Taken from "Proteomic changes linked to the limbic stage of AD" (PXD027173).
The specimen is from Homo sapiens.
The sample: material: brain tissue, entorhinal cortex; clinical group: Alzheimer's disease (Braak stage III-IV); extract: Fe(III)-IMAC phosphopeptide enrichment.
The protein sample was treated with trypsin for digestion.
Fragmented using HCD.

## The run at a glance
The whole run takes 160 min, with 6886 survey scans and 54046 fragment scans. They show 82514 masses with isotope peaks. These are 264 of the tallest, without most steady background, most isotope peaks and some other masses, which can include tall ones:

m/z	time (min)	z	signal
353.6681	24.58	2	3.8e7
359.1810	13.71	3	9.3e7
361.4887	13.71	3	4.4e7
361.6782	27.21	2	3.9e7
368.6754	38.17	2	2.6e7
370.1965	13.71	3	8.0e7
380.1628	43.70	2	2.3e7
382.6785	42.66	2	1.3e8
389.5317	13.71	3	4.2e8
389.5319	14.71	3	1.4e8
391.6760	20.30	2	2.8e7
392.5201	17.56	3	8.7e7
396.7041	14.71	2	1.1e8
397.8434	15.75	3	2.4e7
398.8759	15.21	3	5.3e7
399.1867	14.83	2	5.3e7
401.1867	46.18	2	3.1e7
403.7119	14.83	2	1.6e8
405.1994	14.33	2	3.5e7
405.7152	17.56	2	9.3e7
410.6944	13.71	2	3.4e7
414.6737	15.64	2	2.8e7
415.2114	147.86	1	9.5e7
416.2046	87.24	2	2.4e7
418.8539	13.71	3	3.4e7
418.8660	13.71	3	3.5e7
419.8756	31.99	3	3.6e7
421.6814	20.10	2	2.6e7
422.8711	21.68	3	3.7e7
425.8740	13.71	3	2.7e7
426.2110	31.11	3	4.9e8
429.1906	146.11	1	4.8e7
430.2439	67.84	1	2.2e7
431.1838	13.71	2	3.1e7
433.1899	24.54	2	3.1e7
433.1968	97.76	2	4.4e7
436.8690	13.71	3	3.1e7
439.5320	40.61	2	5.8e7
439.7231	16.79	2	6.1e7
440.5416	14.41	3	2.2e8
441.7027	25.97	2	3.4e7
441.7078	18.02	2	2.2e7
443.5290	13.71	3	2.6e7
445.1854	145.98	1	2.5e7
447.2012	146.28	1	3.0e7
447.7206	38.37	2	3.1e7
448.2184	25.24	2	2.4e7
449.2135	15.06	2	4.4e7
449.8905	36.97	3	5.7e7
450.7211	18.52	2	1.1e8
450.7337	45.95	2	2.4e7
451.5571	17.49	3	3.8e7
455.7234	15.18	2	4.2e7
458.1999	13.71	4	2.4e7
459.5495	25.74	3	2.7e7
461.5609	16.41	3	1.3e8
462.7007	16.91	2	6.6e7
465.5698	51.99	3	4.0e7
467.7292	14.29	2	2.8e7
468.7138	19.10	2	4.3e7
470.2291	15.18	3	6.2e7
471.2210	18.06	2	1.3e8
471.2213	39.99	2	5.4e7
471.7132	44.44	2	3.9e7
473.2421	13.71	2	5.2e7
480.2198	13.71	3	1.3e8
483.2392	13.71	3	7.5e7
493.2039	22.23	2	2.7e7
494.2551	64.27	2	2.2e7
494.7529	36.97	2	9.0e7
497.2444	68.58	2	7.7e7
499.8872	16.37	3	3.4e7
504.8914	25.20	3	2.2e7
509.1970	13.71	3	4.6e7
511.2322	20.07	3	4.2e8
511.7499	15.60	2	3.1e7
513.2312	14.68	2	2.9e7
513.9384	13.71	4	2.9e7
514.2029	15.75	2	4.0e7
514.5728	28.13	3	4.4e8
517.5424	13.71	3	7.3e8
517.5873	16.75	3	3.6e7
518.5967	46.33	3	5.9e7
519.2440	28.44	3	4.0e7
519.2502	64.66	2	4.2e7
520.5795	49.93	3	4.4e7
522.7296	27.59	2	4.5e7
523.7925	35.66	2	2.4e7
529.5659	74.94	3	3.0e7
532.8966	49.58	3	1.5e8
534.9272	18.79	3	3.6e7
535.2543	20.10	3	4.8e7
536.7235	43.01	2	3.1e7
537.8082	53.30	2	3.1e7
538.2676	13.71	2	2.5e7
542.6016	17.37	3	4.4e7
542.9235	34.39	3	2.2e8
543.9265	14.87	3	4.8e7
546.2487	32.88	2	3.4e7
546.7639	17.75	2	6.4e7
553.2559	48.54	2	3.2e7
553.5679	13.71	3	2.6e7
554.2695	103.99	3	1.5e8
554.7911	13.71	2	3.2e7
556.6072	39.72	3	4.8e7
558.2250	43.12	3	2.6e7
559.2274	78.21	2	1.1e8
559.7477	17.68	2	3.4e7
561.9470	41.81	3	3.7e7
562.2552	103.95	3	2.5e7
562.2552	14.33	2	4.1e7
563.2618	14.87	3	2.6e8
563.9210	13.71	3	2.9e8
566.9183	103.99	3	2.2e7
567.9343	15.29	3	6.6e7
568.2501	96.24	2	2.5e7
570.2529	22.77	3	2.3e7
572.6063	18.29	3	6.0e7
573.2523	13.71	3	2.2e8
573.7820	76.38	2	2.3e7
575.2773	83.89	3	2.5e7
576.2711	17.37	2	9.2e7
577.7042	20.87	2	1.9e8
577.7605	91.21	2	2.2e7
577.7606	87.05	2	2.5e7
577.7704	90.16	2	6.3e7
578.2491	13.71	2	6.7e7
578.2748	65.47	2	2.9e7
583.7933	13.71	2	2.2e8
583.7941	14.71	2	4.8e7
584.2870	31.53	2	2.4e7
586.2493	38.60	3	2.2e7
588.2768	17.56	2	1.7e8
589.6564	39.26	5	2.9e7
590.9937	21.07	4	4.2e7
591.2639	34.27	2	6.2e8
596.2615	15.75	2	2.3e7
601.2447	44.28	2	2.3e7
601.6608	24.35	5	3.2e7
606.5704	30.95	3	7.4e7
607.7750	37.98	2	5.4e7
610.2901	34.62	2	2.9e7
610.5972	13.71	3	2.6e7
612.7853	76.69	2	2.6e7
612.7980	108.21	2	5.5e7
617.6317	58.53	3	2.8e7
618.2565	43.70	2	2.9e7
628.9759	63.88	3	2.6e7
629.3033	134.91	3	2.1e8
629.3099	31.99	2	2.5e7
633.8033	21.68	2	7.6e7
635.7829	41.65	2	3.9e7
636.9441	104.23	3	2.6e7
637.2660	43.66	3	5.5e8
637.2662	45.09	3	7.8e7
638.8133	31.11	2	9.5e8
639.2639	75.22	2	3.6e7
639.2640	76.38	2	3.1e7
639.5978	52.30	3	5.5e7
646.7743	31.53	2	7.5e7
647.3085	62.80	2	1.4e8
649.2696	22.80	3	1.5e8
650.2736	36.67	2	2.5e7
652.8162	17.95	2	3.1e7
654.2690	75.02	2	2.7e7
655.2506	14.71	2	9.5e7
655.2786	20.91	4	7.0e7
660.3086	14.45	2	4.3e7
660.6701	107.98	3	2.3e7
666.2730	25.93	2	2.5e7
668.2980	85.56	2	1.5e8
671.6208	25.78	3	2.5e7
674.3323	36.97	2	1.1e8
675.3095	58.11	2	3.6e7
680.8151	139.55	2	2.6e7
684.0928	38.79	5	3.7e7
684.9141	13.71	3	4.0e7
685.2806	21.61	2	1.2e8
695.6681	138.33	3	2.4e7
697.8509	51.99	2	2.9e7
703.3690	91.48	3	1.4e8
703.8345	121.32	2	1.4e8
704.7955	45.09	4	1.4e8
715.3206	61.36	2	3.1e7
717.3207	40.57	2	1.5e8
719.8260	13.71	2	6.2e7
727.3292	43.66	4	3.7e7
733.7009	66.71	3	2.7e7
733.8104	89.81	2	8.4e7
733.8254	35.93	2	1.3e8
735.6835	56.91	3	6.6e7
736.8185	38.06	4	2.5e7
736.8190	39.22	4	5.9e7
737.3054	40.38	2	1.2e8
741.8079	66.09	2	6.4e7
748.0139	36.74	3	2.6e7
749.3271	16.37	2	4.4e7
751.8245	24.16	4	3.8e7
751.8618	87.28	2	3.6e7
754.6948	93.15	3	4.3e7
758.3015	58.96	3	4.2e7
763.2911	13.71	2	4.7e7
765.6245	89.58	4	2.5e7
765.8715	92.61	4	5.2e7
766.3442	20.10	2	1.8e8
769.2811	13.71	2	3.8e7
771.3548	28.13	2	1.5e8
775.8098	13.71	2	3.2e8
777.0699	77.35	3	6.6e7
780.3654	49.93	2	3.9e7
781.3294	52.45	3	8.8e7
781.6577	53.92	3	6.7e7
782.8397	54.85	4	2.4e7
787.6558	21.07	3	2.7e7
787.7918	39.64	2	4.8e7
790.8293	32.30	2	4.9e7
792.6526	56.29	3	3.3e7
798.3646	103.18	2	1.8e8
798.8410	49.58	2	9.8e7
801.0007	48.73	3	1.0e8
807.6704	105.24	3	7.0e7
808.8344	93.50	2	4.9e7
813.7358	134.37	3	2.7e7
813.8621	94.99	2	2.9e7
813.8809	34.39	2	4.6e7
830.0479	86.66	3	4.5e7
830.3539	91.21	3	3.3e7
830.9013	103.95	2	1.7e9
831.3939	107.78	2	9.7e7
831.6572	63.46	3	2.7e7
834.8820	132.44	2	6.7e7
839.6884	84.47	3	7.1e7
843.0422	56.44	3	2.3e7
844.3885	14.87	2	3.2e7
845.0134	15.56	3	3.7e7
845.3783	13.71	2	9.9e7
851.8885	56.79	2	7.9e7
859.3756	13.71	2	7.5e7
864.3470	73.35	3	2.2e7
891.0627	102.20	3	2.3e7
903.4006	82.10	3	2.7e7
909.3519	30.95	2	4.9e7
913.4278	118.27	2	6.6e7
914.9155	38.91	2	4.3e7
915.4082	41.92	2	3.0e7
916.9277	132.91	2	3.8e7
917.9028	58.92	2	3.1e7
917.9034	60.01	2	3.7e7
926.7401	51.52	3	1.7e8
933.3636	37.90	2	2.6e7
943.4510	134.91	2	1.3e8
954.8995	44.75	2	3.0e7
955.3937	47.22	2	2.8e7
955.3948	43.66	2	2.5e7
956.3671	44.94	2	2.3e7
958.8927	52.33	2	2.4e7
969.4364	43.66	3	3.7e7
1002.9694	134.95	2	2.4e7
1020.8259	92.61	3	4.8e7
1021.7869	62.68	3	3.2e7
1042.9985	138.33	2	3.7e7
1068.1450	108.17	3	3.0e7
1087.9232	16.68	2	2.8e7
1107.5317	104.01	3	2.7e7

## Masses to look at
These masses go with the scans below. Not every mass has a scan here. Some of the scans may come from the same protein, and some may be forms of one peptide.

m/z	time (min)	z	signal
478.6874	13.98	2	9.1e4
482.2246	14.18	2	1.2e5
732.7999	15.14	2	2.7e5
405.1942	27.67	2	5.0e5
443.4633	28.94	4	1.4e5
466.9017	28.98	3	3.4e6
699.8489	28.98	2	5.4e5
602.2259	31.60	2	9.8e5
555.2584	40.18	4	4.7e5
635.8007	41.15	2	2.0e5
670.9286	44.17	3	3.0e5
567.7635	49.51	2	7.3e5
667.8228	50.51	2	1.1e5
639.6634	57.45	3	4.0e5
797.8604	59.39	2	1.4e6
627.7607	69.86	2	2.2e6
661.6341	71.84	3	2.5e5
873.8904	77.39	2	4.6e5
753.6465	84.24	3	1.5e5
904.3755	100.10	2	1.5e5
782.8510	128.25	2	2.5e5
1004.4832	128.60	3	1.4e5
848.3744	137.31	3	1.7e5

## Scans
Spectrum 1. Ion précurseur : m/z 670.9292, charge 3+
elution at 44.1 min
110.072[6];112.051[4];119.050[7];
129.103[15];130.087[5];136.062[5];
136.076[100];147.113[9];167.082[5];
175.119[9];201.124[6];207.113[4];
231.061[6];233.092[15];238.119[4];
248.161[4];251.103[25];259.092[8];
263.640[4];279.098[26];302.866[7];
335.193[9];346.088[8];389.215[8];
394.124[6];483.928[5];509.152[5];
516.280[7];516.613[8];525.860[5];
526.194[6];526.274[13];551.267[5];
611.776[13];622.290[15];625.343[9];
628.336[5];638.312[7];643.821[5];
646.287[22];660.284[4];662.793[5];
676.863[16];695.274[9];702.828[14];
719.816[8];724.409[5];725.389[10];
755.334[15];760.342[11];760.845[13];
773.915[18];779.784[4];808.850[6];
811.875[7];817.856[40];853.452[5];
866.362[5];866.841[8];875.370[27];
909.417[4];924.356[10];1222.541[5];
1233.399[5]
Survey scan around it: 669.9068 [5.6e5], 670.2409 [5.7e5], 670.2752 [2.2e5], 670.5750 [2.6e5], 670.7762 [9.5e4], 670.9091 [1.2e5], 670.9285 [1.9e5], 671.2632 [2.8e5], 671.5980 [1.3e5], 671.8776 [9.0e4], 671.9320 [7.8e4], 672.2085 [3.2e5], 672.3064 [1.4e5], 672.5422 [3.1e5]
Sequence: YDDDIS[Phospho]PSEDKDTDSTK (firm, 99%)
Protein: Isoform J of Kinesin light chain 1 (KLC1, Q07866-4) (or a close relative)
Labelled peaks: y1 at 147.113; y2 at 248.161; y3 at 335.193; y5 at 551.267; y8 at 909.417; y11 at 1222.541; y11²⁺ at 611.776; y12²⁺ at 695.274; y15²⁺ at 866.841; y16²⁺ at 924.356; b2 at 279.098; b3 at 394.124; b4 at 509.152; y1-H2O at 129.103; y1-NH3 at 130.087; y12-H3PO4²⁺ at 646.287; y13-H3PO4²⁺ at 702.828; y14-H3PO4²⁺ at 760.342; y15-H3PO4²⁺ at 817.856; y16-H3PO4²⁺ at 875.370; a2 at 251.103; int(DD) at 231.061; int(DDD) at 346.088; Y immonium at 136.076; y14-H3PO4²⁺ isotope at 760.845

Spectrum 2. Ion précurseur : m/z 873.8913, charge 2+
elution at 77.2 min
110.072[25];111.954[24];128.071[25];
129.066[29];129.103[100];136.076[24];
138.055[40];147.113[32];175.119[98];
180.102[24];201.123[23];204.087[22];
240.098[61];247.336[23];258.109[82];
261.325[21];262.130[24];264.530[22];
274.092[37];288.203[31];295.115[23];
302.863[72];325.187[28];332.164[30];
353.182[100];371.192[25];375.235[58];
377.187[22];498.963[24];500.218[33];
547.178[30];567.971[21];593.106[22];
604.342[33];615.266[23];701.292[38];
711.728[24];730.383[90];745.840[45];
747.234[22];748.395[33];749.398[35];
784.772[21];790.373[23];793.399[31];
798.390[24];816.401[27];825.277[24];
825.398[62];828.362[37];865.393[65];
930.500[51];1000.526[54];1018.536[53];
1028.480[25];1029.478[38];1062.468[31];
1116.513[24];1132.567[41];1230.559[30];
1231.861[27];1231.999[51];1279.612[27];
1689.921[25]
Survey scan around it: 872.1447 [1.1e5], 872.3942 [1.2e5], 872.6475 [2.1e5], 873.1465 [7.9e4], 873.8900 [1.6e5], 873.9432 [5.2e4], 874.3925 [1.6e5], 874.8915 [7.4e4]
Sequence: EQLM[Oxidation]NSSLGS[Phospho]GTASLR (good, 95%)
Protein: Disks large homolog 4 (DLG4, P78352)
Labelled peaks: y1 at 175.119; y2 at 288.203; y3 at 375.235; y6 at 604.342; y8 at 828.362; y10 at 1028.480; b2 at 258.109; b3 at 371.192; y8-H3PO4 at 730.383; y10-H3PO4 at 930.500; b2-H2O at 240.098; b3-H2O at 353.182; b4-H2O at 500.218; b6-H2O at 701.292

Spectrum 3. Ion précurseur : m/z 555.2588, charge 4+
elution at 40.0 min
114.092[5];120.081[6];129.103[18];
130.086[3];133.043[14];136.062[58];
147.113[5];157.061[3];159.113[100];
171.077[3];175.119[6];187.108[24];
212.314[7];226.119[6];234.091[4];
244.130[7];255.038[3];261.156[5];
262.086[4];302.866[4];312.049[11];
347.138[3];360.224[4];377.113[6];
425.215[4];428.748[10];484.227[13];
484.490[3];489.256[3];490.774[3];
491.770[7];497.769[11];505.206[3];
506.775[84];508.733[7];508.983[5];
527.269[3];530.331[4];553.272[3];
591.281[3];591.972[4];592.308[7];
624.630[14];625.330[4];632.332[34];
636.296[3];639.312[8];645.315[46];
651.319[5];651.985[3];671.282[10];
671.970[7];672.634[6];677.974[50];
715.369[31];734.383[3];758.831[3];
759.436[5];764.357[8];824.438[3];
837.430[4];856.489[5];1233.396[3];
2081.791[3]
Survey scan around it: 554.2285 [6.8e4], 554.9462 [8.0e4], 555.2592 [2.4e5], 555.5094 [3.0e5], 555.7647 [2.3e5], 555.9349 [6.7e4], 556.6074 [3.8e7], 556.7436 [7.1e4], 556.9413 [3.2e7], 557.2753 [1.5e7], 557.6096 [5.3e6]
Sequence: SVC[Carbamidomethyl]TDKPS[Phospho]PGERPSLSQHR (firm, 99%)
Protein: Adhesion G protein-coupled receptor B2 (ADGRB2, O60241)
Labelled peaks: y1 at 175.119; y4 at 527.269; y7 at 824.438; y8²⁺ at 490.774; y11²⁺ at 632.332; y13²⁺ at 764.357; y16³⁺ at 624.630; y17³⁺ at 677.974; y17⁴⁺ at 508.733; b2 at 187.108; b3 at 347.138; y13-H3PO4²⁺ at 715.369; a2 at 159.113; int(C[Carbamidomethyl]TD) at 377.113; int(C[Carbamidomethyl]TDK) at 505.206; C(cam) immonium at 133.043; y17⁴⁺ isotope at 508.983

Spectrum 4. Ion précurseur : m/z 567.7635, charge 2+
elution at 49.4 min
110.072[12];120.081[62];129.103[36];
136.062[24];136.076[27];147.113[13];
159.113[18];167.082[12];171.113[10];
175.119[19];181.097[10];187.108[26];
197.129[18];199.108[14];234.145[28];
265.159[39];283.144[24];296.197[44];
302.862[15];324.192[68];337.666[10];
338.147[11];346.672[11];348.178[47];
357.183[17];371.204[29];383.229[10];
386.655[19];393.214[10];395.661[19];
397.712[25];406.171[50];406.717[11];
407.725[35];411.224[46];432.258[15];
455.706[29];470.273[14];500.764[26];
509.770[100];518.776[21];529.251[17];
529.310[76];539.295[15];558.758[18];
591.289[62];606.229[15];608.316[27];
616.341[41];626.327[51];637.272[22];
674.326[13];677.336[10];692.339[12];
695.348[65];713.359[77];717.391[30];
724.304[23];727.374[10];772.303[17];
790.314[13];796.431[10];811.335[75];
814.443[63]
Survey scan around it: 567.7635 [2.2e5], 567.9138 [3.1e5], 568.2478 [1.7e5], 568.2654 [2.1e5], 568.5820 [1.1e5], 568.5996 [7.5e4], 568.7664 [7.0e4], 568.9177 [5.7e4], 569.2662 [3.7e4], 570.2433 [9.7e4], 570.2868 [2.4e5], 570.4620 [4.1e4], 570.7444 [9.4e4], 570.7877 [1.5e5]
Sequence: [Gln->pyro-Glu]-QLVSSS[Phospho]VHSK (firm, 98%)
Protein: Cdc42 effector protein 4 (CDC42EP4, Q9H3Q1)
Labelled peaks: y1 at 147.113; y2 at 234.145; y3 at 371.204; y4 at 470.273; y5 at 637.272; y6 at 724.304; y7 at 811.335; y7²⁺ at 406.171; y8²⁺ at 455.706; b3 at 324.192; b4 at 411.224; y1-H2O at 129.103; y5-H3PO4 at 539.295; y6-H3PO4 at 626.327; y7-H3PO4 at 713.359; y7-H3PO4²⁺ at 357.183; y8-H3PO4²⁺ at 406.717; b4-H2O at 393.214; a2 at 197.129; a3 at 296.197; a4 at 383.229; p-H3PO4²⁺ at 518.776; p-H2O²⁺ at 558.758; H immonium at 110.072

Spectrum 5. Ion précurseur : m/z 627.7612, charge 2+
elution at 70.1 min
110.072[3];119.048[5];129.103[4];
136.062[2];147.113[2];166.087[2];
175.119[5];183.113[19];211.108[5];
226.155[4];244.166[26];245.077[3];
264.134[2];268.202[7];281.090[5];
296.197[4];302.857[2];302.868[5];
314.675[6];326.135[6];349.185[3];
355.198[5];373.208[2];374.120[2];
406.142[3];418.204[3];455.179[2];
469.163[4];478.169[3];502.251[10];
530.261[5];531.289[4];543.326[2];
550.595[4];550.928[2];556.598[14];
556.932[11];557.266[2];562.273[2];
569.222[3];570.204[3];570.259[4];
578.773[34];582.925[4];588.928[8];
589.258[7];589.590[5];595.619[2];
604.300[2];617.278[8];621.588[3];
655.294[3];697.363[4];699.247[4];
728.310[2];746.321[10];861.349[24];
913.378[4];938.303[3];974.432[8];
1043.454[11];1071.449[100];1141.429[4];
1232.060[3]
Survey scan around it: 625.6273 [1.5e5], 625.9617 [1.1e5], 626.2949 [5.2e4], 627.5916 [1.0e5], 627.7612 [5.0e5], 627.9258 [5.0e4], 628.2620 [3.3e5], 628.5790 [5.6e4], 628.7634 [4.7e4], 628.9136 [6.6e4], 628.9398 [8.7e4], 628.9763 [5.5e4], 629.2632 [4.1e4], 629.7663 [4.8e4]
Sequence: LS[Phospho]LDEDEEPK (firm, 99%)
Protein: Adhesion G protein-coupled receptor B2 (ADGRB2, O60241)
Labelled peaks: y1 at 147.113; y2 at 244.166; y3 at 373.208; y4 at 502.251; y5 at 617.278; y6 at 746.321; y7 at 861.349; y8 at 974.432; y9 at 1141.429; b2 at 281.090; y1-H2O at 129.103; y2-H2O at 226.155; y3-H2O at 355.198; y6-H2O at 728.310; y9-H3PO4 at 1043.454; b2-H3PO4 at 183.113; b3-H3PO4 at 296.197; b6-H3PO4 at 655.294; b8-H3PO4 at 913.378; p-H3PO4²⁺ at 578.773; int(EDE) at 374.120

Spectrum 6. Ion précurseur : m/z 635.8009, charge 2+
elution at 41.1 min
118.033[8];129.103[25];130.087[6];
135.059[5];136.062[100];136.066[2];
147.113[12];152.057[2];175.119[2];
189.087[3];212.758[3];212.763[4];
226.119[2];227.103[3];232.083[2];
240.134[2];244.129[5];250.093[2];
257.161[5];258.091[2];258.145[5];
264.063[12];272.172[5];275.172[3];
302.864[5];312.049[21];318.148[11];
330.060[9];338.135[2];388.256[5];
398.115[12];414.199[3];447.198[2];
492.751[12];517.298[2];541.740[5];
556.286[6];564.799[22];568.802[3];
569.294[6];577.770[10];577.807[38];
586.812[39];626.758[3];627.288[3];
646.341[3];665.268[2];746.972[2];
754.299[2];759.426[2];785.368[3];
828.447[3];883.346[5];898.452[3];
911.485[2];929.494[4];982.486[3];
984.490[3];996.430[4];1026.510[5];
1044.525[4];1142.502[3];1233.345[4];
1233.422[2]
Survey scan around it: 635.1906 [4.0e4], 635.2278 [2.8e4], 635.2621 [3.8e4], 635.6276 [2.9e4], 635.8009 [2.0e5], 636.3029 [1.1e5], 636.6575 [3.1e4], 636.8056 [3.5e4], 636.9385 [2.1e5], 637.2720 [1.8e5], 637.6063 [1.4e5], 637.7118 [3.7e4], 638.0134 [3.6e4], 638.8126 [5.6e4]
Sequence: KDTS[Phospho]LEELQK (good, 85%); alternatively KDT[Phospho]SLEELQK (speculative, 15%)
The doubt is over which residue is modified.
Protein: Stathmin-3 (STMN3, Q9NZ72)
Labelled peaks (first sequence): y1 at 147.113; y2 at 275.172; y3 at 388.256; y4 at 517.298; y5 at 646.341; y6 at 759.426; y9 at 1142.502; b2 at 244.129; b6 at 754.299; b7 at 883.346; b8 at 996.430; y1-H2O at 129.103; y1-NH3 at 130.087; y2-H2O at 257.161; y2-NH3 at 258.145; y7-H3PO4 at 828.447; y8-H3PO4 at 929.494; y9-H3PO4 at 1044.525; b2-H2O at 226.119; b2-NH3 at 227.103; b4-H3PO4 at 414.199; b7-H3PO4 at 785.368; b8-H3PO4 at 898.452; b9-H3PO4 at 1026.510; p-H3PO4²⁺ at 586.812; p-NH3²⁺ at 627.288

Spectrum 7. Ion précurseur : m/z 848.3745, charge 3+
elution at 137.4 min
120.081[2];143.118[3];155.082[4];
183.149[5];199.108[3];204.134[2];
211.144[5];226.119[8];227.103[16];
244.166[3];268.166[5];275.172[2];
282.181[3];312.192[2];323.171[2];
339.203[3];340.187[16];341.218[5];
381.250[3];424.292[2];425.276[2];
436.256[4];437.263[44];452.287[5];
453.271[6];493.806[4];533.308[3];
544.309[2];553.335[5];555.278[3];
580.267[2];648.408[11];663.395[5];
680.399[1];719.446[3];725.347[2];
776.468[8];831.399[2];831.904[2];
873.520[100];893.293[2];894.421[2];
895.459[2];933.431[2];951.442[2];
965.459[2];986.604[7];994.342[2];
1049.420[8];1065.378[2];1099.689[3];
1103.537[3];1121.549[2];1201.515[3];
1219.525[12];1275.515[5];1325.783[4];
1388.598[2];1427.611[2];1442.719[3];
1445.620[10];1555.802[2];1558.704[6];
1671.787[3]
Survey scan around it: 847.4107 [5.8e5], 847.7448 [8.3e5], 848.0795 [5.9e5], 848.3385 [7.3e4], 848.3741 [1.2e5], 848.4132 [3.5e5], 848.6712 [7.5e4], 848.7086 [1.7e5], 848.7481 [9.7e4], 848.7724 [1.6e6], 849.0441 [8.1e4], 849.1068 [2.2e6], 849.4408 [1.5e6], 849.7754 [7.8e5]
Sequence: PIGPDDAIDALSSDFTC[Carbamidomethyl]GS[Phospho]PTAAGK (tentative, 60%); alternatively PIGPDDAIDALSSDFT[Phospho]C[Carbamidomethyl]GSPTAAGK (speculative, 10%); alternatively PIGPDDAIDALS[Phospho]SDFTC[Carbamidomethyl]GSPTAAGK (speculative, 5%)
The doubt is over which residue is modified.
Protein: Calpastatin (CAST, P20810), if the peptide is right
Labelled peaks (first sequence): y2 at 204.134; y3 at 275.172; y6 at 544.309; b2 at 211.144; b3 at 268.166; b9 at 894.421; b10 at 965.459; a2 at 183.149; F immonium at 120.081

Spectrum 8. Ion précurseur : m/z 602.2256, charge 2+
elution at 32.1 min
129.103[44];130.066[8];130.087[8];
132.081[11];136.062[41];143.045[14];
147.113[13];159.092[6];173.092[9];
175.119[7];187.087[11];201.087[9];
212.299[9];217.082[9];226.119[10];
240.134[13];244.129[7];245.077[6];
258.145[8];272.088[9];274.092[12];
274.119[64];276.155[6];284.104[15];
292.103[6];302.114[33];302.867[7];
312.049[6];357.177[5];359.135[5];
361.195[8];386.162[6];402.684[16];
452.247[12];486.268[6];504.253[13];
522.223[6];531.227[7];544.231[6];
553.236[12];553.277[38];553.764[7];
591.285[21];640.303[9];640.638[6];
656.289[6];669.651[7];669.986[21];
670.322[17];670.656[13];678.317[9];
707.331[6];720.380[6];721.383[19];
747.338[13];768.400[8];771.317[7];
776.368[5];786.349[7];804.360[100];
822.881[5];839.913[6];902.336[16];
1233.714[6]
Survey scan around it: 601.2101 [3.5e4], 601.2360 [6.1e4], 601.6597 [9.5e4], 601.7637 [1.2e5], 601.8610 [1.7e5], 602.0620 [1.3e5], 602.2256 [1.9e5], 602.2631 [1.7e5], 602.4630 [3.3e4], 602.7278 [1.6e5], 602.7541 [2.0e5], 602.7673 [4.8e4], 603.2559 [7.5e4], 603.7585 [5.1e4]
Sequence: DWGS[Phospho]SSGSQGR (good, 95%)
Protein: Disks large homolog 4 (DLG4, P78352)
Labelled peaks: y1 at 175.119; y5 at 504.253; y6 at 591.285; y7 at 678.317; y9 at 902.336; b2 at 302.114; b3 at 359.135; y8-H3PO4 at 747.338; y9-H3PO4 at 804.360; y9-H3PO4²⁺ at 402.684; b2-H2O at 284.104; a2 at 274.119; p-H3PO4²⁺ at 553.236; W immonium at 159.092

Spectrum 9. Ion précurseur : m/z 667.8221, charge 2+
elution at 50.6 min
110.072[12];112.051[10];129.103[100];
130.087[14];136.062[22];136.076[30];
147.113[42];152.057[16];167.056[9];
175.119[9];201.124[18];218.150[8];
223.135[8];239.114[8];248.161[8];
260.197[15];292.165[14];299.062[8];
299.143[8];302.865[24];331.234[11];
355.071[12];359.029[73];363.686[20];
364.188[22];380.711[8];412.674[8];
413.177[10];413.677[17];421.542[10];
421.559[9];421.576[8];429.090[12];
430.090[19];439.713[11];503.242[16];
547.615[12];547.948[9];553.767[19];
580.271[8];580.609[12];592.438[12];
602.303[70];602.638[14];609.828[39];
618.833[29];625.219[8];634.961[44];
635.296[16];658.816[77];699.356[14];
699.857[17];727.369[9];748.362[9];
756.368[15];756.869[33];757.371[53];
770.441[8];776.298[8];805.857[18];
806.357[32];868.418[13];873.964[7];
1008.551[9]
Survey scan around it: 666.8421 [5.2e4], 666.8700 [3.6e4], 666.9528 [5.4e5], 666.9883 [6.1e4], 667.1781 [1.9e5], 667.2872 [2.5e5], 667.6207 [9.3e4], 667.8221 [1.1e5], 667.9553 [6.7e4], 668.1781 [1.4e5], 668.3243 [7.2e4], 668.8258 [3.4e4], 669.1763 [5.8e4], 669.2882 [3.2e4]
Sequence: EVTHS[Phospho]AAVEALK (firm, 99%)
Protein: Disks large homolog 4 (DLG4, P78352)
Labelled peaks: y1 at 147.113; y2 at 260.197; y3 at 331.234; y8 at 868.418; y9²⁺ at 503.242; y10²⁺ at 553.767; b7 at 776.298; y1-H2O at 129.103; y1-NH3 at 130.087; y8-H3PO4 at 770.441; y10-H3PO4 at 1008.551; a2 at 201.124; p-H3PO4²⁺ at 618.833; p-H2O²⁺ at 658.816; H immonium at 110.072

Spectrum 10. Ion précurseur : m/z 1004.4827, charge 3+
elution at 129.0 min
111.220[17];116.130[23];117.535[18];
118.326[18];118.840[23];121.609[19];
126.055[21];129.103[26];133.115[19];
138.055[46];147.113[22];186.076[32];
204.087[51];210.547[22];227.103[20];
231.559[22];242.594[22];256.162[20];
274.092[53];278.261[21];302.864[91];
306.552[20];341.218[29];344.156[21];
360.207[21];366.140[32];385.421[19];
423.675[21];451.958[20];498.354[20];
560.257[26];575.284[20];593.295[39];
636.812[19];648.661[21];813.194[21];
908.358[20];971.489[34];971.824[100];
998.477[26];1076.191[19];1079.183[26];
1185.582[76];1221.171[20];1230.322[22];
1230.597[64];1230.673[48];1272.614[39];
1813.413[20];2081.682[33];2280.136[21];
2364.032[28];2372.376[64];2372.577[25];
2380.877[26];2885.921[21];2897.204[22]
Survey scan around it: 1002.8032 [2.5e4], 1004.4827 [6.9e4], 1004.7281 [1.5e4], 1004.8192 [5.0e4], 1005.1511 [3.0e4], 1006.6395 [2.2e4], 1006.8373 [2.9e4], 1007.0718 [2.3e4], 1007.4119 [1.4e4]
Sequence: ASGQSFEVILKS[Phospho]PSDLSPESPM[Oxidation]LSSPPK (tentative, 40%); alternatively ASGQSFEVILKSPS[Phospho]DLSPESPM[Oxidation]LSSPPK (speculative, 10%); alternatively ASGQS[Phospho]FEVILKSPSDLSPESPM[Oxidation]LSSPPK (speculative, 10%)
The doubt is over which residue is modified.
Protein: Stathmin-3 (STMN3, Q9NZ72), if the peptide is right
Labelled peaks (first sequence): y1 at 147.113; y3 at 341.218; y11 at 1185.582; y11²⁺ at 593.295; y12 at 1272.614; y12²⁺ at 636.812; b4 at 344.156; y1-H2O at 129.103; p-H3PO4³⁺ at 971.824; p-H2O³⁺ at 998.477

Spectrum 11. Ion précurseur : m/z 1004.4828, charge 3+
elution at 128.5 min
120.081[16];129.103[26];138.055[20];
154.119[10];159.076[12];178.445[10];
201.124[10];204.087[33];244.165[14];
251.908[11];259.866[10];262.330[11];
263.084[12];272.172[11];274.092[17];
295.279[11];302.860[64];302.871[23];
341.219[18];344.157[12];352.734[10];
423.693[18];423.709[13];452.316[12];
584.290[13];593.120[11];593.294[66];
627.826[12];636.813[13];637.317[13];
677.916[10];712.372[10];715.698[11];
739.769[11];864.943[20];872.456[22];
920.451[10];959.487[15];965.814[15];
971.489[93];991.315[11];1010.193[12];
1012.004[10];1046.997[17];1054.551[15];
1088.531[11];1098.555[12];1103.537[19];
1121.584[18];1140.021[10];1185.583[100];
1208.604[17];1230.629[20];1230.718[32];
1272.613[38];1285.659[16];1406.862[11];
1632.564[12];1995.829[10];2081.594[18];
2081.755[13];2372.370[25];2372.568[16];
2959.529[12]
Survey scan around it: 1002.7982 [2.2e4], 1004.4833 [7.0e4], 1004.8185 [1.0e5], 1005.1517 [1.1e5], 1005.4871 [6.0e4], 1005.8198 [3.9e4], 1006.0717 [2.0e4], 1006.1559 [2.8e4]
Sequence: ASGQSFEVILKS[Phospho]PSDLSPESPM[Oxidation]LSSPPK (fair, 65%); alternatively ASGQSFEVILKSPS[Phospho]DLSPESPM[Oxidation]LSSPPK (speculative, 25%)
The doubt is over which residue is modified.
Protein: Stathmin-3 (STMN3, Q9NZ72)
Labelled peaks (first sequence): y2 at 244.165; y3 at 341.219; y8 at 872.456; y9 at 959.487; y10 at 1088.531; y11 at 1185.583; y11²⁺ at 593.294; y12 at 1272.613; y12²⁺ at 636.813; y19²⁺ at 1046.997; y20²⁺ at 1103.537; b2 at 159.076; b4 at 344.157; y1-H2O at 129.103; y11-CH4SO at 1121.584; y11-H2O²⁺ at 584.290; y20-H3PO4²⁺ at 1054.551; y24-H3PO4²⁺ at 1285.659; b17-H3PO4²⁺ at 864.943; F immonium at 120.081; y12²⁺ isotope at 637.317

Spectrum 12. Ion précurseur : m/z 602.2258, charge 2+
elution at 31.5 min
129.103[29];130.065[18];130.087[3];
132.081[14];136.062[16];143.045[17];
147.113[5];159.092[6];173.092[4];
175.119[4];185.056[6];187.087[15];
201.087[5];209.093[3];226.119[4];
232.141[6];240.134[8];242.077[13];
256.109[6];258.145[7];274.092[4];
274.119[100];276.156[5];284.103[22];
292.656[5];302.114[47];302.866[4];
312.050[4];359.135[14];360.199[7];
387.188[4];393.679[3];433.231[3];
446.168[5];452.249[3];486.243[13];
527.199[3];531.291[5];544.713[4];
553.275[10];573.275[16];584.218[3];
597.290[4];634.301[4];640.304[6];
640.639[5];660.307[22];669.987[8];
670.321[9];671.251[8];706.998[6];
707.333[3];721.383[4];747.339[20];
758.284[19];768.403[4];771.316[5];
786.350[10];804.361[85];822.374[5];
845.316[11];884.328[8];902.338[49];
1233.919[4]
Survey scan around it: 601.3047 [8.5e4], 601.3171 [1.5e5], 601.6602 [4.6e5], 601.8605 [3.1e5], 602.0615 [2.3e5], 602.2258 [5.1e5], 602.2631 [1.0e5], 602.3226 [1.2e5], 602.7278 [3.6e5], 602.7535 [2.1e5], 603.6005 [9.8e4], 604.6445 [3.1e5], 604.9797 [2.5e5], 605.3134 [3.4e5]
The same precursor as scan 8. A modification may sit on another residue here, which would move the fragments between the two sites. Shared peaks include scan 8's b2, b3, y1 and y9.
Sequence: DWGSSSGS[Phospho]QGR (firm, 99%)
Protein: Disks large homolog 4 (DLG4, P78352)
Labelled peaks: y1 at 175.119; y2 at 232.141; y3 at 360.199; y4 at 527.199; y5 at 584.218; y6 at 671.251; y7 at 758.284; y8 at 845.316; y9 at 902.338; y10²⁺ at 544.713; b2 at 302.114; b3 at 359.135; b4 at 446.168; y5-H3PO4 at 486.243; y6-H3PO4 at 573.275; y7-H3PO4 at 660.307; y8-H3PO4 at 747.339; y9-H3PO4 at 804.361; y9-H2O at 884.328; b2-H2O at 284.103; a2 at 274.119; W immonium at 159.092

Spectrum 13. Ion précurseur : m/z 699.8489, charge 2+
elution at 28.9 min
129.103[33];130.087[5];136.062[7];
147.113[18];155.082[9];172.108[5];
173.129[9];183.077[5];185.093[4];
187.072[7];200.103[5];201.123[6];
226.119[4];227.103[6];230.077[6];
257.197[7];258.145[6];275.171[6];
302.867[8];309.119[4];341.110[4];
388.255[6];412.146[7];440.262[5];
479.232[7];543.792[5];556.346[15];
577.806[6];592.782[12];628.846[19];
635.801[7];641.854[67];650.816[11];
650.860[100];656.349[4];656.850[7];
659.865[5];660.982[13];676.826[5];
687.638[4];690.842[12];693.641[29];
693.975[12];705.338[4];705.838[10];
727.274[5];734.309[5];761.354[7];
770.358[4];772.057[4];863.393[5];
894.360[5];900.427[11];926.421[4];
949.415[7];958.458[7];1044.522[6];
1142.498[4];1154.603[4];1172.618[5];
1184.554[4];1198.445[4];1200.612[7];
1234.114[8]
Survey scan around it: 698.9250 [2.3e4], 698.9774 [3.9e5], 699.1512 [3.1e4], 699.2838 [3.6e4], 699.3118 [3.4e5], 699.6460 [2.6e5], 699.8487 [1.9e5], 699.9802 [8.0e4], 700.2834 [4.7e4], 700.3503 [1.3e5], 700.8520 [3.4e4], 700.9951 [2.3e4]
Relative to scan 6, this peptide measures about 128.10 Da heavier. Recurring here: that scan's y1, y2, y3 and y9.
Sequence: KKDTS[Phospho]LEELQK (good, 85%); alternatively KKDT[Phospho]SLEELQK (speculative, 15%)
The doubt is over which residue is modified.
Protein: Stathmin-3 (STMN3, Q9NZ72)
Labelled peaks (first sequence): y1 at 147.113; y2 at 275.171; y3 at 388.255; y7 at 926.421; y9 at 1142.498; y10²⁺ at 635.801; b2 at 257.197; y1-H2O at 129.103; y1-NH3 at 130.087; y2-NH3 at 258.145; y9-H3PO4 at 1044.522; y10-H3PO4 at 1172.618; b10-H3PO4 at 1154.603; b10-H3PO4²⁺ at 577.806; p-H3PO4²⁺ at 650.860; p-H2O²⁺ at 690.842

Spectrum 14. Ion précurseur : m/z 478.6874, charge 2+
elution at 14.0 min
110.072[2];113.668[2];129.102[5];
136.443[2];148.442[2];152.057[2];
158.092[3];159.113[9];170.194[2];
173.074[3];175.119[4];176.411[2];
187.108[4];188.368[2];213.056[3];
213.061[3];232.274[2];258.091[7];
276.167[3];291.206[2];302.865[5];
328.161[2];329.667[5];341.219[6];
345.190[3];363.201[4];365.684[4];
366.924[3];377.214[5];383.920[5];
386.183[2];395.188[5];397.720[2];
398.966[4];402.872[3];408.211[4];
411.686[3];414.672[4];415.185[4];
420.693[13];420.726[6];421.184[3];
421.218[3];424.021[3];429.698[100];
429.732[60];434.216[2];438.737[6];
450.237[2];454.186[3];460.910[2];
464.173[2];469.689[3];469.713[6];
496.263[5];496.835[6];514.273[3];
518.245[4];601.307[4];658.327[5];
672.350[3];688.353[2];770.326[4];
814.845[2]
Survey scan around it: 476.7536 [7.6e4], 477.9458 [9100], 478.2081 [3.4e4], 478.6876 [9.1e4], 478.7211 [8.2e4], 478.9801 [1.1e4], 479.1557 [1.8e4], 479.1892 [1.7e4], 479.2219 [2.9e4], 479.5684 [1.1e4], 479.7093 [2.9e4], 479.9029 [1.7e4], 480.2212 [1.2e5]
Sequence: S[Phospho]MGSHTTR (firm, 99%)
Protein: Cdc42 effector protein 4 (CDC42EP4, Q9H3Q1)
Labelled peaks: y1 at 175.119; y2 at 276.167; y3 at 377.214; y4 at 514.273; y5 at 601.307; y6 at 658.327; y6²⁺ at 329.667; y7²⁺ at 395.188; y1-NH3 at 158.092; y4-H2O at 496.263; y7-H2O²⁺ at 386.183; b3-H3PO4 at 258.091; p-H3PO4²⁺ at 429.698; H immonium at 110.072

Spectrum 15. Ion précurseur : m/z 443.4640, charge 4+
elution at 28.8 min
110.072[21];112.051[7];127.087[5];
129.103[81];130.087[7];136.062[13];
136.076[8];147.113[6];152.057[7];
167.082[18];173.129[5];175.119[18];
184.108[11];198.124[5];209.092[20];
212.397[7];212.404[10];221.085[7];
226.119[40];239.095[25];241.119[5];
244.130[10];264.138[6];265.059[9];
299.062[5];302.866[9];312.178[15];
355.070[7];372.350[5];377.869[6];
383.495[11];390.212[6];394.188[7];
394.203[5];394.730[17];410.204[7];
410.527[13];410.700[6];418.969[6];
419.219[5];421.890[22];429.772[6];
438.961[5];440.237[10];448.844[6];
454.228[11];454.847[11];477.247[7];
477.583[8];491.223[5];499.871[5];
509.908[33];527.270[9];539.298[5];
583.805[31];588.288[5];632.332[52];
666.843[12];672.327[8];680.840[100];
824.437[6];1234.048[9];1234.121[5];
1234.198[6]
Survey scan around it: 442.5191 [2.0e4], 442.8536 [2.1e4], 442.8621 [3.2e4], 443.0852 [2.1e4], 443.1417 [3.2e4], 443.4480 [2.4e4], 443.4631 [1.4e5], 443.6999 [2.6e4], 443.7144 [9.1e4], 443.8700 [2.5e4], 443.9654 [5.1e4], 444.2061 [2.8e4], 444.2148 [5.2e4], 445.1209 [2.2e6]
Against scan 3, the neutral mass is about 447.18 Da lighter. The peaks in common include scan 3's y1, y4, y7 and y11²⁺.
Sequence: DKPS[Phospho]PGERPSLSQHR (firm, 99%)
Protein: Adhesion G protein-coupled receptor B2 (ADGRB2, O60241)
Labelled peaks: y1 at 175.119; y2 at 312.178; y3 at 440.237; y4 at 527.270; y4²⁺ at 264.138; y7 at 824.437; y10²⁺ at 583.805; y11²⁺ at 632.332; y11³⁺ at 421.890; y13³⁺ at 509.908; b2 at 244.130; y12-H3PO4²⁺ at 666.843; b2-H2O at 226.119; b4-H3PO4 at 410.204; p-H3PO4⁴⁺ at 418.969; p-H2O⁴⁺ at 438.961; H immonium at 110.072; p-H3PO4⁴⁺ isotope at 419.219

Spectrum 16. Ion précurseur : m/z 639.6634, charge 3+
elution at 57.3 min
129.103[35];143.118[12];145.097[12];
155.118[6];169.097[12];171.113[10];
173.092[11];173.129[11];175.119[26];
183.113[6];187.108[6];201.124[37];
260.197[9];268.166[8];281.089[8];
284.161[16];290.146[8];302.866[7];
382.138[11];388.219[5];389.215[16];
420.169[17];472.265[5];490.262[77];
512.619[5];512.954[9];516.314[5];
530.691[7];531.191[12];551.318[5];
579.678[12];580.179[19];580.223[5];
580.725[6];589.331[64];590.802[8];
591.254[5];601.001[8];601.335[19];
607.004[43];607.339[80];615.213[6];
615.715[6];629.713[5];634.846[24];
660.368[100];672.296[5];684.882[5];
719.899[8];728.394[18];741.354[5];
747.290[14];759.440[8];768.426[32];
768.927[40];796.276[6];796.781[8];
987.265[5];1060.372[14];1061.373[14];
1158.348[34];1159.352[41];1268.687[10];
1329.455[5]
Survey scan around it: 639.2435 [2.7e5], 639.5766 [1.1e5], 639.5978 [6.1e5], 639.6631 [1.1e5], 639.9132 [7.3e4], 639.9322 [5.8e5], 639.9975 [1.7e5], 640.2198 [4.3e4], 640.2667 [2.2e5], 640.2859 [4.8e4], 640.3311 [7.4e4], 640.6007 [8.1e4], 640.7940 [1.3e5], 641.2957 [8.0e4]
Sequence: SLT[Phospho]PAVPVESKPDKPSGK (tentative, 45%); alternatively S[Phospho]LTPAVPVESKPDKPSGK (tentative, 40%)
The doubt is over which residue is modified.
Protein: Calpastatin (CAST, P20810)
Labelled peaks (first sequence): y4 at 388.219; y5 at 516.314; y7 at 728.394; y9²⁺ at 472.265; y12 at 1268.687; y12²⁺ at 634.846; y14²⁺ at 719.899; y15²⁺ at 768.426; y15³⁺ at 512.619; b2 at 201.124; b3 at 382.138; y1-H2O at 129.103; y2-NH3 at 187.108; b2-H2O at 183.113; b3-H3PO4 at 284.161; b6-H3PO4 at 551.318; a2 at 173.129; p-H3PO4³⁺ at 607.004; int(PAV) at 268.166; p-H3PO4³⁺ isotope at 607.339; y15²⁺ isotope at 768.927

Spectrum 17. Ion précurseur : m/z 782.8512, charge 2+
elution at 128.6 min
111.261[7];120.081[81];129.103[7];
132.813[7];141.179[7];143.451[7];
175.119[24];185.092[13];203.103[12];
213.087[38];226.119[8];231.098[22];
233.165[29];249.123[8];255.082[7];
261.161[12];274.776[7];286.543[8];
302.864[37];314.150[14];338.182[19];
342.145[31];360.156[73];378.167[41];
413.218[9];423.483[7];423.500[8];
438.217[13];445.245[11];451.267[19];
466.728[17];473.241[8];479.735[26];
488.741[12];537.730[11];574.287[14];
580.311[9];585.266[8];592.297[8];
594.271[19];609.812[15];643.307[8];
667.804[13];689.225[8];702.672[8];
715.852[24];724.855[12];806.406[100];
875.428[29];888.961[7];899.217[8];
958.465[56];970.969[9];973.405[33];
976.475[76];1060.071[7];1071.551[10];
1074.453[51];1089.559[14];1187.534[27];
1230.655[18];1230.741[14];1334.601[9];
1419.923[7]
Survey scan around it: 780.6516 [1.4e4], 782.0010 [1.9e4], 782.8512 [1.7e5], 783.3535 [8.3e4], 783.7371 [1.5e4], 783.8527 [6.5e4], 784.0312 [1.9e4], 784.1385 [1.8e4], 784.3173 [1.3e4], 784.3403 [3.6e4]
Sequence: ETFLTS[Phospho]PEELYR (firm, 99%)
Protein: Activator of 90 kDa heat shock protein ATPase homolog 1 (AHSA1, O95433)
Labelled peaks: y1 at 175.119; y2 at 338.182; y3 at 451.267; y4 at 580.311; y6 at 806.406; y7 at 973.405; y8 at 1074.453; y8²⁺ at 537.730; y9 at 1187.534; y9²⁺ at 594.271; y10 at 1334.601; y10²⁺ at 667.804; b2 at 231.098; b3 at 378.167; b5 at 592.297; y7-H3PO4 at 875.428; y7-H3PO4²⁺ at 438.217; y8-H3PO4 at 976.475; y8-H3PO4²⁺ at 488.741; y9-H3PO4 at 1089.559; y9-H2O²⁺ at 585.266; b2-H2O at 213.087; b3-H2O at 360.156; b4-H2O at 473.241; b5-H2O at 574.287; a2 at 203.103; int(FL-CO) at 233.165; int(TF) at 249.123; int(FL) at 261.161; F immonium at 120.081

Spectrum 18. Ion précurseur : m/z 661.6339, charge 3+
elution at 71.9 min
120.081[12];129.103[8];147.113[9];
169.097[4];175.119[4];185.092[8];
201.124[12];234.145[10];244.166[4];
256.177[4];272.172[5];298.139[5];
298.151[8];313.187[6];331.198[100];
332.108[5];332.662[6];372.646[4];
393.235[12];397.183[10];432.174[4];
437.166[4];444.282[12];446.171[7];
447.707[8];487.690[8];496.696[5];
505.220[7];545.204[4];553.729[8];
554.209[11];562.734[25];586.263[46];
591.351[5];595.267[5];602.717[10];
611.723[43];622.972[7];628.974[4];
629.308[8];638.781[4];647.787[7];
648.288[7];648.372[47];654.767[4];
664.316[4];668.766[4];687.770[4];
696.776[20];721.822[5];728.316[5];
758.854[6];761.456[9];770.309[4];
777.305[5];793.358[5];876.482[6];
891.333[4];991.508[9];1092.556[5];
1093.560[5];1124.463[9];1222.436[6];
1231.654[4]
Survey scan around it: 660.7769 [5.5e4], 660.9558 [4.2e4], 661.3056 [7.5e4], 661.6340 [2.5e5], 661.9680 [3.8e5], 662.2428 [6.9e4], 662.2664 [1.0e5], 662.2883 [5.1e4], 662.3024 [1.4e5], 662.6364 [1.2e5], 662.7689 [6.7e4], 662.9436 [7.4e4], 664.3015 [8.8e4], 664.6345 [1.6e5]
Sequence: RVHSDS[Phospho]ETDDIGFIPSK (good, 85%); alternatively RVHS[Phospho]DSETDDIGFIPSK (speculative, 15%)
The doubt is over which residue is modified.
Protein: Disks large homolog 4 (DLG4, P78352)
Labelled peaks (first sequence): y1 at 147.113; y2 at 234.145; y3 at 331.198; y4 at 444.282; y5 at 591.351; y6 at 648.372; y7 at 761.456; y8 at 876.482; y9 at 991.508; y10 at 1092.556; b2 at 256.177; b3 at 393.235; b5²⁺ at 298.151; b7 at 891.333; b7²⁺ at 446.171; b8²⁺ at 496.696; b9²⁺ at 554.209; b10 at 1222.436; b10²⁺ at 611.723; b12²⁺ at 696.776; b13²⁺ at 770.309; y1-H2O at 129.103; y3-H2O at 313.187; b2-NH3²⁺ at 120.081; b6-H3PO4 at 664.316; b6-H3PO4²⁺ at 332.662; b6-H2O²⁺ at 372.646; b7-H3PO4 at 793.358; b7-H3PO4²⁺ at 397.183; b7-H2O²⁺ at 437.166; b8-H3PO4²⁺ at 447.707; b8-H2O²⁺ at 487.690; b9-H3PO4²⁺ at 505.220; b9-H2O²⁺ at 545.204; b10-H3PO4 at 1124.463; b10-H3PO4²⁺ at 562.734; b10-H2O²⁺ at 602.717; b12-H3PO4²⁺ at 647.787; b12-H2O²⁺ at 687.770; p-H3PO4³⁺ at 628.974; int(PS) at 185.092; int(TDD) at 332.108; p-H3PO4³⁺ isotope at 629.308; b12-H3PO4²⁺ isotope at 648.288; y10 isotope at 1093.560

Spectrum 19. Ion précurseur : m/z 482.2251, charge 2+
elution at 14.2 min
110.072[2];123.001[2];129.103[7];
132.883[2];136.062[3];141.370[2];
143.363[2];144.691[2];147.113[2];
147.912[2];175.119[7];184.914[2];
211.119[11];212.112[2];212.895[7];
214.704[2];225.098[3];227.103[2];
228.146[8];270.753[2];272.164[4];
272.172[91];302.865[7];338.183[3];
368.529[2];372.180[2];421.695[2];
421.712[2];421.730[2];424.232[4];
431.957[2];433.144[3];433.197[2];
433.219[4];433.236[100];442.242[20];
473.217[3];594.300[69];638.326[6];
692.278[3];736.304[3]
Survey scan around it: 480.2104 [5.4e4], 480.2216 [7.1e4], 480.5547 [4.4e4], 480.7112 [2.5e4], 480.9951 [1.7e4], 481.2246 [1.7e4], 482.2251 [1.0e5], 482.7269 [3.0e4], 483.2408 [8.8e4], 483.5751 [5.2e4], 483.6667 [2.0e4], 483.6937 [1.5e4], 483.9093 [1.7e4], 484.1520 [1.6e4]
Sequence: ARPEGT[Phospho]PR (good, 85%)
Protein: Adhesion G protein-coupled receptor B2 (ADGRB2, O60241)
Labelled peaks: y1 at 175.119; y2 at 272.172; y6 at 736.304; b2 at 228.146; b6 at 692.278; y6-H3PO4 at 638.326; b2-NH3 at 211.119; b6-H3PO4 at 594.300; p-H3PO4²⁺ at 433.236; p-H2O²⁺ at 473.217; int(PE) at 227.103

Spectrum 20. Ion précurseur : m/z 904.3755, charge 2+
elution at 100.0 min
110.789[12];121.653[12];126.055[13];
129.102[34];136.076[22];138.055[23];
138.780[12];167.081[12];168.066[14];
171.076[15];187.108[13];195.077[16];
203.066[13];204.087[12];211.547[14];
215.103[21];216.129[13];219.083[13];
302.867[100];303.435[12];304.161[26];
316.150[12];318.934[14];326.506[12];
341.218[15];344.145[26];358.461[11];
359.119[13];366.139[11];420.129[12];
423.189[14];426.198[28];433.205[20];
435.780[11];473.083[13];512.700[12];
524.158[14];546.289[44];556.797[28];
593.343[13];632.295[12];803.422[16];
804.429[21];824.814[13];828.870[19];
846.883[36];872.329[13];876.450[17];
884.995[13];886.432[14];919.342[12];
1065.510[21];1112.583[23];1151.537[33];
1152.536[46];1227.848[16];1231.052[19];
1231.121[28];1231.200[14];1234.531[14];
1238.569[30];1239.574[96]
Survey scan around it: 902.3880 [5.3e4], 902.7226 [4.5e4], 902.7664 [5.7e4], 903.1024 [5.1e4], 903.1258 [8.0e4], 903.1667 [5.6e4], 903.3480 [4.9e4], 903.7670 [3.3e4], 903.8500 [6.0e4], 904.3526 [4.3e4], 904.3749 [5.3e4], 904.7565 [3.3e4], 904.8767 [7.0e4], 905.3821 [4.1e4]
Sequence: DSSS[Phospho]LSSC[Carbamidomethyl]TSGILEER (fair, 65%); alternatively DSS[Phospho]SLSSC[Carbamidomethyl]TSGILEER (speculative, 30%)
The doubt is over which residue is modified.
Protein: Cdc42 effector protein 4 (CDC42EP4, Q9H3Q1)
Labelled peaks (first sequence): y2 at 304.161; y3 at 433.205; y4 at 546.289; y7 at 803.422; y10 at 1151.537; y11 at 1238.569; b2 at 203.066; b4-H3PO4 at 359.119; y10 isotope at 1152.536

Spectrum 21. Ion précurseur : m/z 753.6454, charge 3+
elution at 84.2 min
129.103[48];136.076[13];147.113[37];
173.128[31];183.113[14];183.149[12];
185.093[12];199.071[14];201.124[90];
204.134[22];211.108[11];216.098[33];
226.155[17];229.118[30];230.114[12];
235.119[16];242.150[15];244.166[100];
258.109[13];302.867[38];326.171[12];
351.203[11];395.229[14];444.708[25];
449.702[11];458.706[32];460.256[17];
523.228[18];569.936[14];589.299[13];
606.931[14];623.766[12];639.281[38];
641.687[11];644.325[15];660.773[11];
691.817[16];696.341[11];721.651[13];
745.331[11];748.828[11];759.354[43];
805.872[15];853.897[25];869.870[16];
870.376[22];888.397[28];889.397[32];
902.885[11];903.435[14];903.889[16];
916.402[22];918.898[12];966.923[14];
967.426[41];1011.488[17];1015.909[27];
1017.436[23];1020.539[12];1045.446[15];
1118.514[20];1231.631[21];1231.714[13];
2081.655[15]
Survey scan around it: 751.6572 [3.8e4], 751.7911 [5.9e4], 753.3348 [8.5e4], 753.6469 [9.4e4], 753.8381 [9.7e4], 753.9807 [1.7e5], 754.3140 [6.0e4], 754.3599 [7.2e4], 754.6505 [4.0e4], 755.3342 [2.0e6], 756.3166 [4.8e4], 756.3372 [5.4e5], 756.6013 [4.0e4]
Sequence: EVPPPPAEES[Phospho]EEEDDDGLPK (good, 90%)
Protein: Anthrax toxin receptor 1 (ANTXR1, Q9H6X2)
Labelled peaks: y1 at 147.113; y2 at 244.166; y6 at 644.325; y7 at 759.354; y8 at 888.397; y9 at 1017.436; y18²⁺ at 1015.909; b2 at 229.118; b3 at 326.171; y1-H2O at 129.103; y2-H2O at 226.155; y8-H2O at 870.376; y16-H3PO4²⁺ at 869.870; y18-H3PO4²⁺ at 966.923; b2-H2O at 211.108; a2 at 201.124; int(PPPPA) at 460.256; int(PPPPAE) at 589.299

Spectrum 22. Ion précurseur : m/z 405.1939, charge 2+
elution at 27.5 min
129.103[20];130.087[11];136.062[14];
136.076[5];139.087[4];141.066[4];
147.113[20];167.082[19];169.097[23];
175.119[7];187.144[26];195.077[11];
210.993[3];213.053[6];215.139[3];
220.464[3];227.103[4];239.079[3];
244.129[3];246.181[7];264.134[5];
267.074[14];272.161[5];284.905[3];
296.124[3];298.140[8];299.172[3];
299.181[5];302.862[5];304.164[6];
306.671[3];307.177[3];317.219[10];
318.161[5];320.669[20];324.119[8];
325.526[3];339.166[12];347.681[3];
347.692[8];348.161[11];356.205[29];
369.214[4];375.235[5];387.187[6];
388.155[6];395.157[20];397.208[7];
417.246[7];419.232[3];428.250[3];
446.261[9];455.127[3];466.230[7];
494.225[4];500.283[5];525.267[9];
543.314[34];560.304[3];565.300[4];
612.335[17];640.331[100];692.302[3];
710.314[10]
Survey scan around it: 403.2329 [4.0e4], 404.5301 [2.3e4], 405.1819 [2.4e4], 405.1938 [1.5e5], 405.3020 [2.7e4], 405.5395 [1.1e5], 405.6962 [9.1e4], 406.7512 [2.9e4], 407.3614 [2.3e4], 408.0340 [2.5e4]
Sequence: VS[Phospho]PEAVK (firm, 99%)
Protein: Protein phosphatase 1A (PPM1A, P35813)
Labelled peaks: y1 at 147.113; y2 at 246.181; y3 at 317.219; y4 at 446.261; y5 at 543.314; y5²⁺ at 272.161; y6 at 710.314; b2 at 267.074; y1-H2O at 129.103; y1-NH3 at 130.087; y4-H2O at 428.250; y6-H3PO4 at 612.335; y6-H2O at 692.302; y6-H3PO4²⁺ at 306.671; b2-H3PO4 at 169.097; b5-H3PO4 at 466.230; b6-H3PO4 at 565.300; a2 at 239.079; p-H3PO4²⁺ at 356.205; int(PEA) at 298.140; int(PEAV) at 397.208

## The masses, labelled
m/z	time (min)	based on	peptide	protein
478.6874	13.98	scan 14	S[Phospho]MGSHTTR	CDC42EP4
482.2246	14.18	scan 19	ARPEGT[Phospho]PR	ADGRB2
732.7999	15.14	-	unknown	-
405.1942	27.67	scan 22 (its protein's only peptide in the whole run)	VS[Phospho]PEAVK	PPM1A (rests on one peptide)
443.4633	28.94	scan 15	DKPS[Phospho]PGERPSLSQHR	ADGRB2
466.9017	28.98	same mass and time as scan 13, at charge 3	KKDTS[Phospho]LEELQK (site uncertain)	STMN3
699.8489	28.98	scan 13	KKDTS[Phospho]LEELQK (site uncertain)	STMN3
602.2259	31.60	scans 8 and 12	DWGSSSGS[Phospho]QGR	DLG4
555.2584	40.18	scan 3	SVC[Carbamidomethyl]TDKPS[Phospho]PGERPSLSQHR	ADGRB2
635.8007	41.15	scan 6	KDTS[Phospho]LEELQK (site uncertain)	STMN3
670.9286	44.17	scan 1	YDDDIS[Phospho]PSEDKDTDSTK	KLC1 (or a close relative)
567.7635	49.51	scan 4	[Gln->pyro-Glu]-QLVSSS[Phospho]VHSK	CDC42EP4
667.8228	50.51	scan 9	EVTHS[Phospho]AAVEALK	DLG4
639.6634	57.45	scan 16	SLT[Phospho]PAVPVESKPDKPSGK (site uncertain)	CAST
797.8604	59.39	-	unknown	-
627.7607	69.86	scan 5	LS[Phospho]LDEDEEPK	ADGRB2
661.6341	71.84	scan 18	RVHSDS[Phospho]ETDDIGFIPSK (site uncertain)	DLG4
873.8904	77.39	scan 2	EQLM[Oxidation]NSSLGS[Phospho]GTASLR	DLG4
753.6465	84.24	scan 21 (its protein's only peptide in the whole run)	EVPPPPAEES[Phospho]EEEDDDGLPK	ANTXR1 (rests on one peptide)
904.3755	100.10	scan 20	DSSS[Phospho]LSSC[Carbamidomethyl]TSGILEER (site uncertain)	CDC42EP4
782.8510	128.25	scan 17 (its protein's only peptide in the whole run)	ETFLTS[Phospho]PEELYR	AHSA1 (rests on one peptide)
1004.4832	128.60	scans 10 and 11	ASGQSFEVILKS[Phospho]PSDLSPESPM[Oxidation]LSSPPK (site uncertain)	STMN3
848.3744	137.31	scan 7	PIGPDDAIDALSSDFTC[Carbamidomethyl]GS[Phospho]PTAAGK (uncertain)	CAST, if the peptide is right

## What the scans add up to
- Scans 2, 8, 9, 12 and 18: 4 peptides of Disks large homolog 4 (DLG4, P78352). These scans cover residues 127-138, 409-424, 475-491 and 506-516 of its 724 residues.
- Scans 3, 5, 15 and 19: 4 peptides of Adhesion G protein-coupled receptor B2 (ADGRB2, O60241). These scans cover residues 1274-1283, 1376-1383 and 1521-1539 of its 1585 residues.
- Scans 4, 14 and 20: 3 peptides of Cdc42 effector protein 4 (CDC42EP4, Q9H3Q1). These scans cover residues 6-15 and 298-321 of its 356 residues.
- Scans 6, 11 and 13: 3 peptides of Stathmin-3 (STMN3, Q9NZ72). These scans cover residues 49-87 of its 180 residues. Scan 10 may belong here too.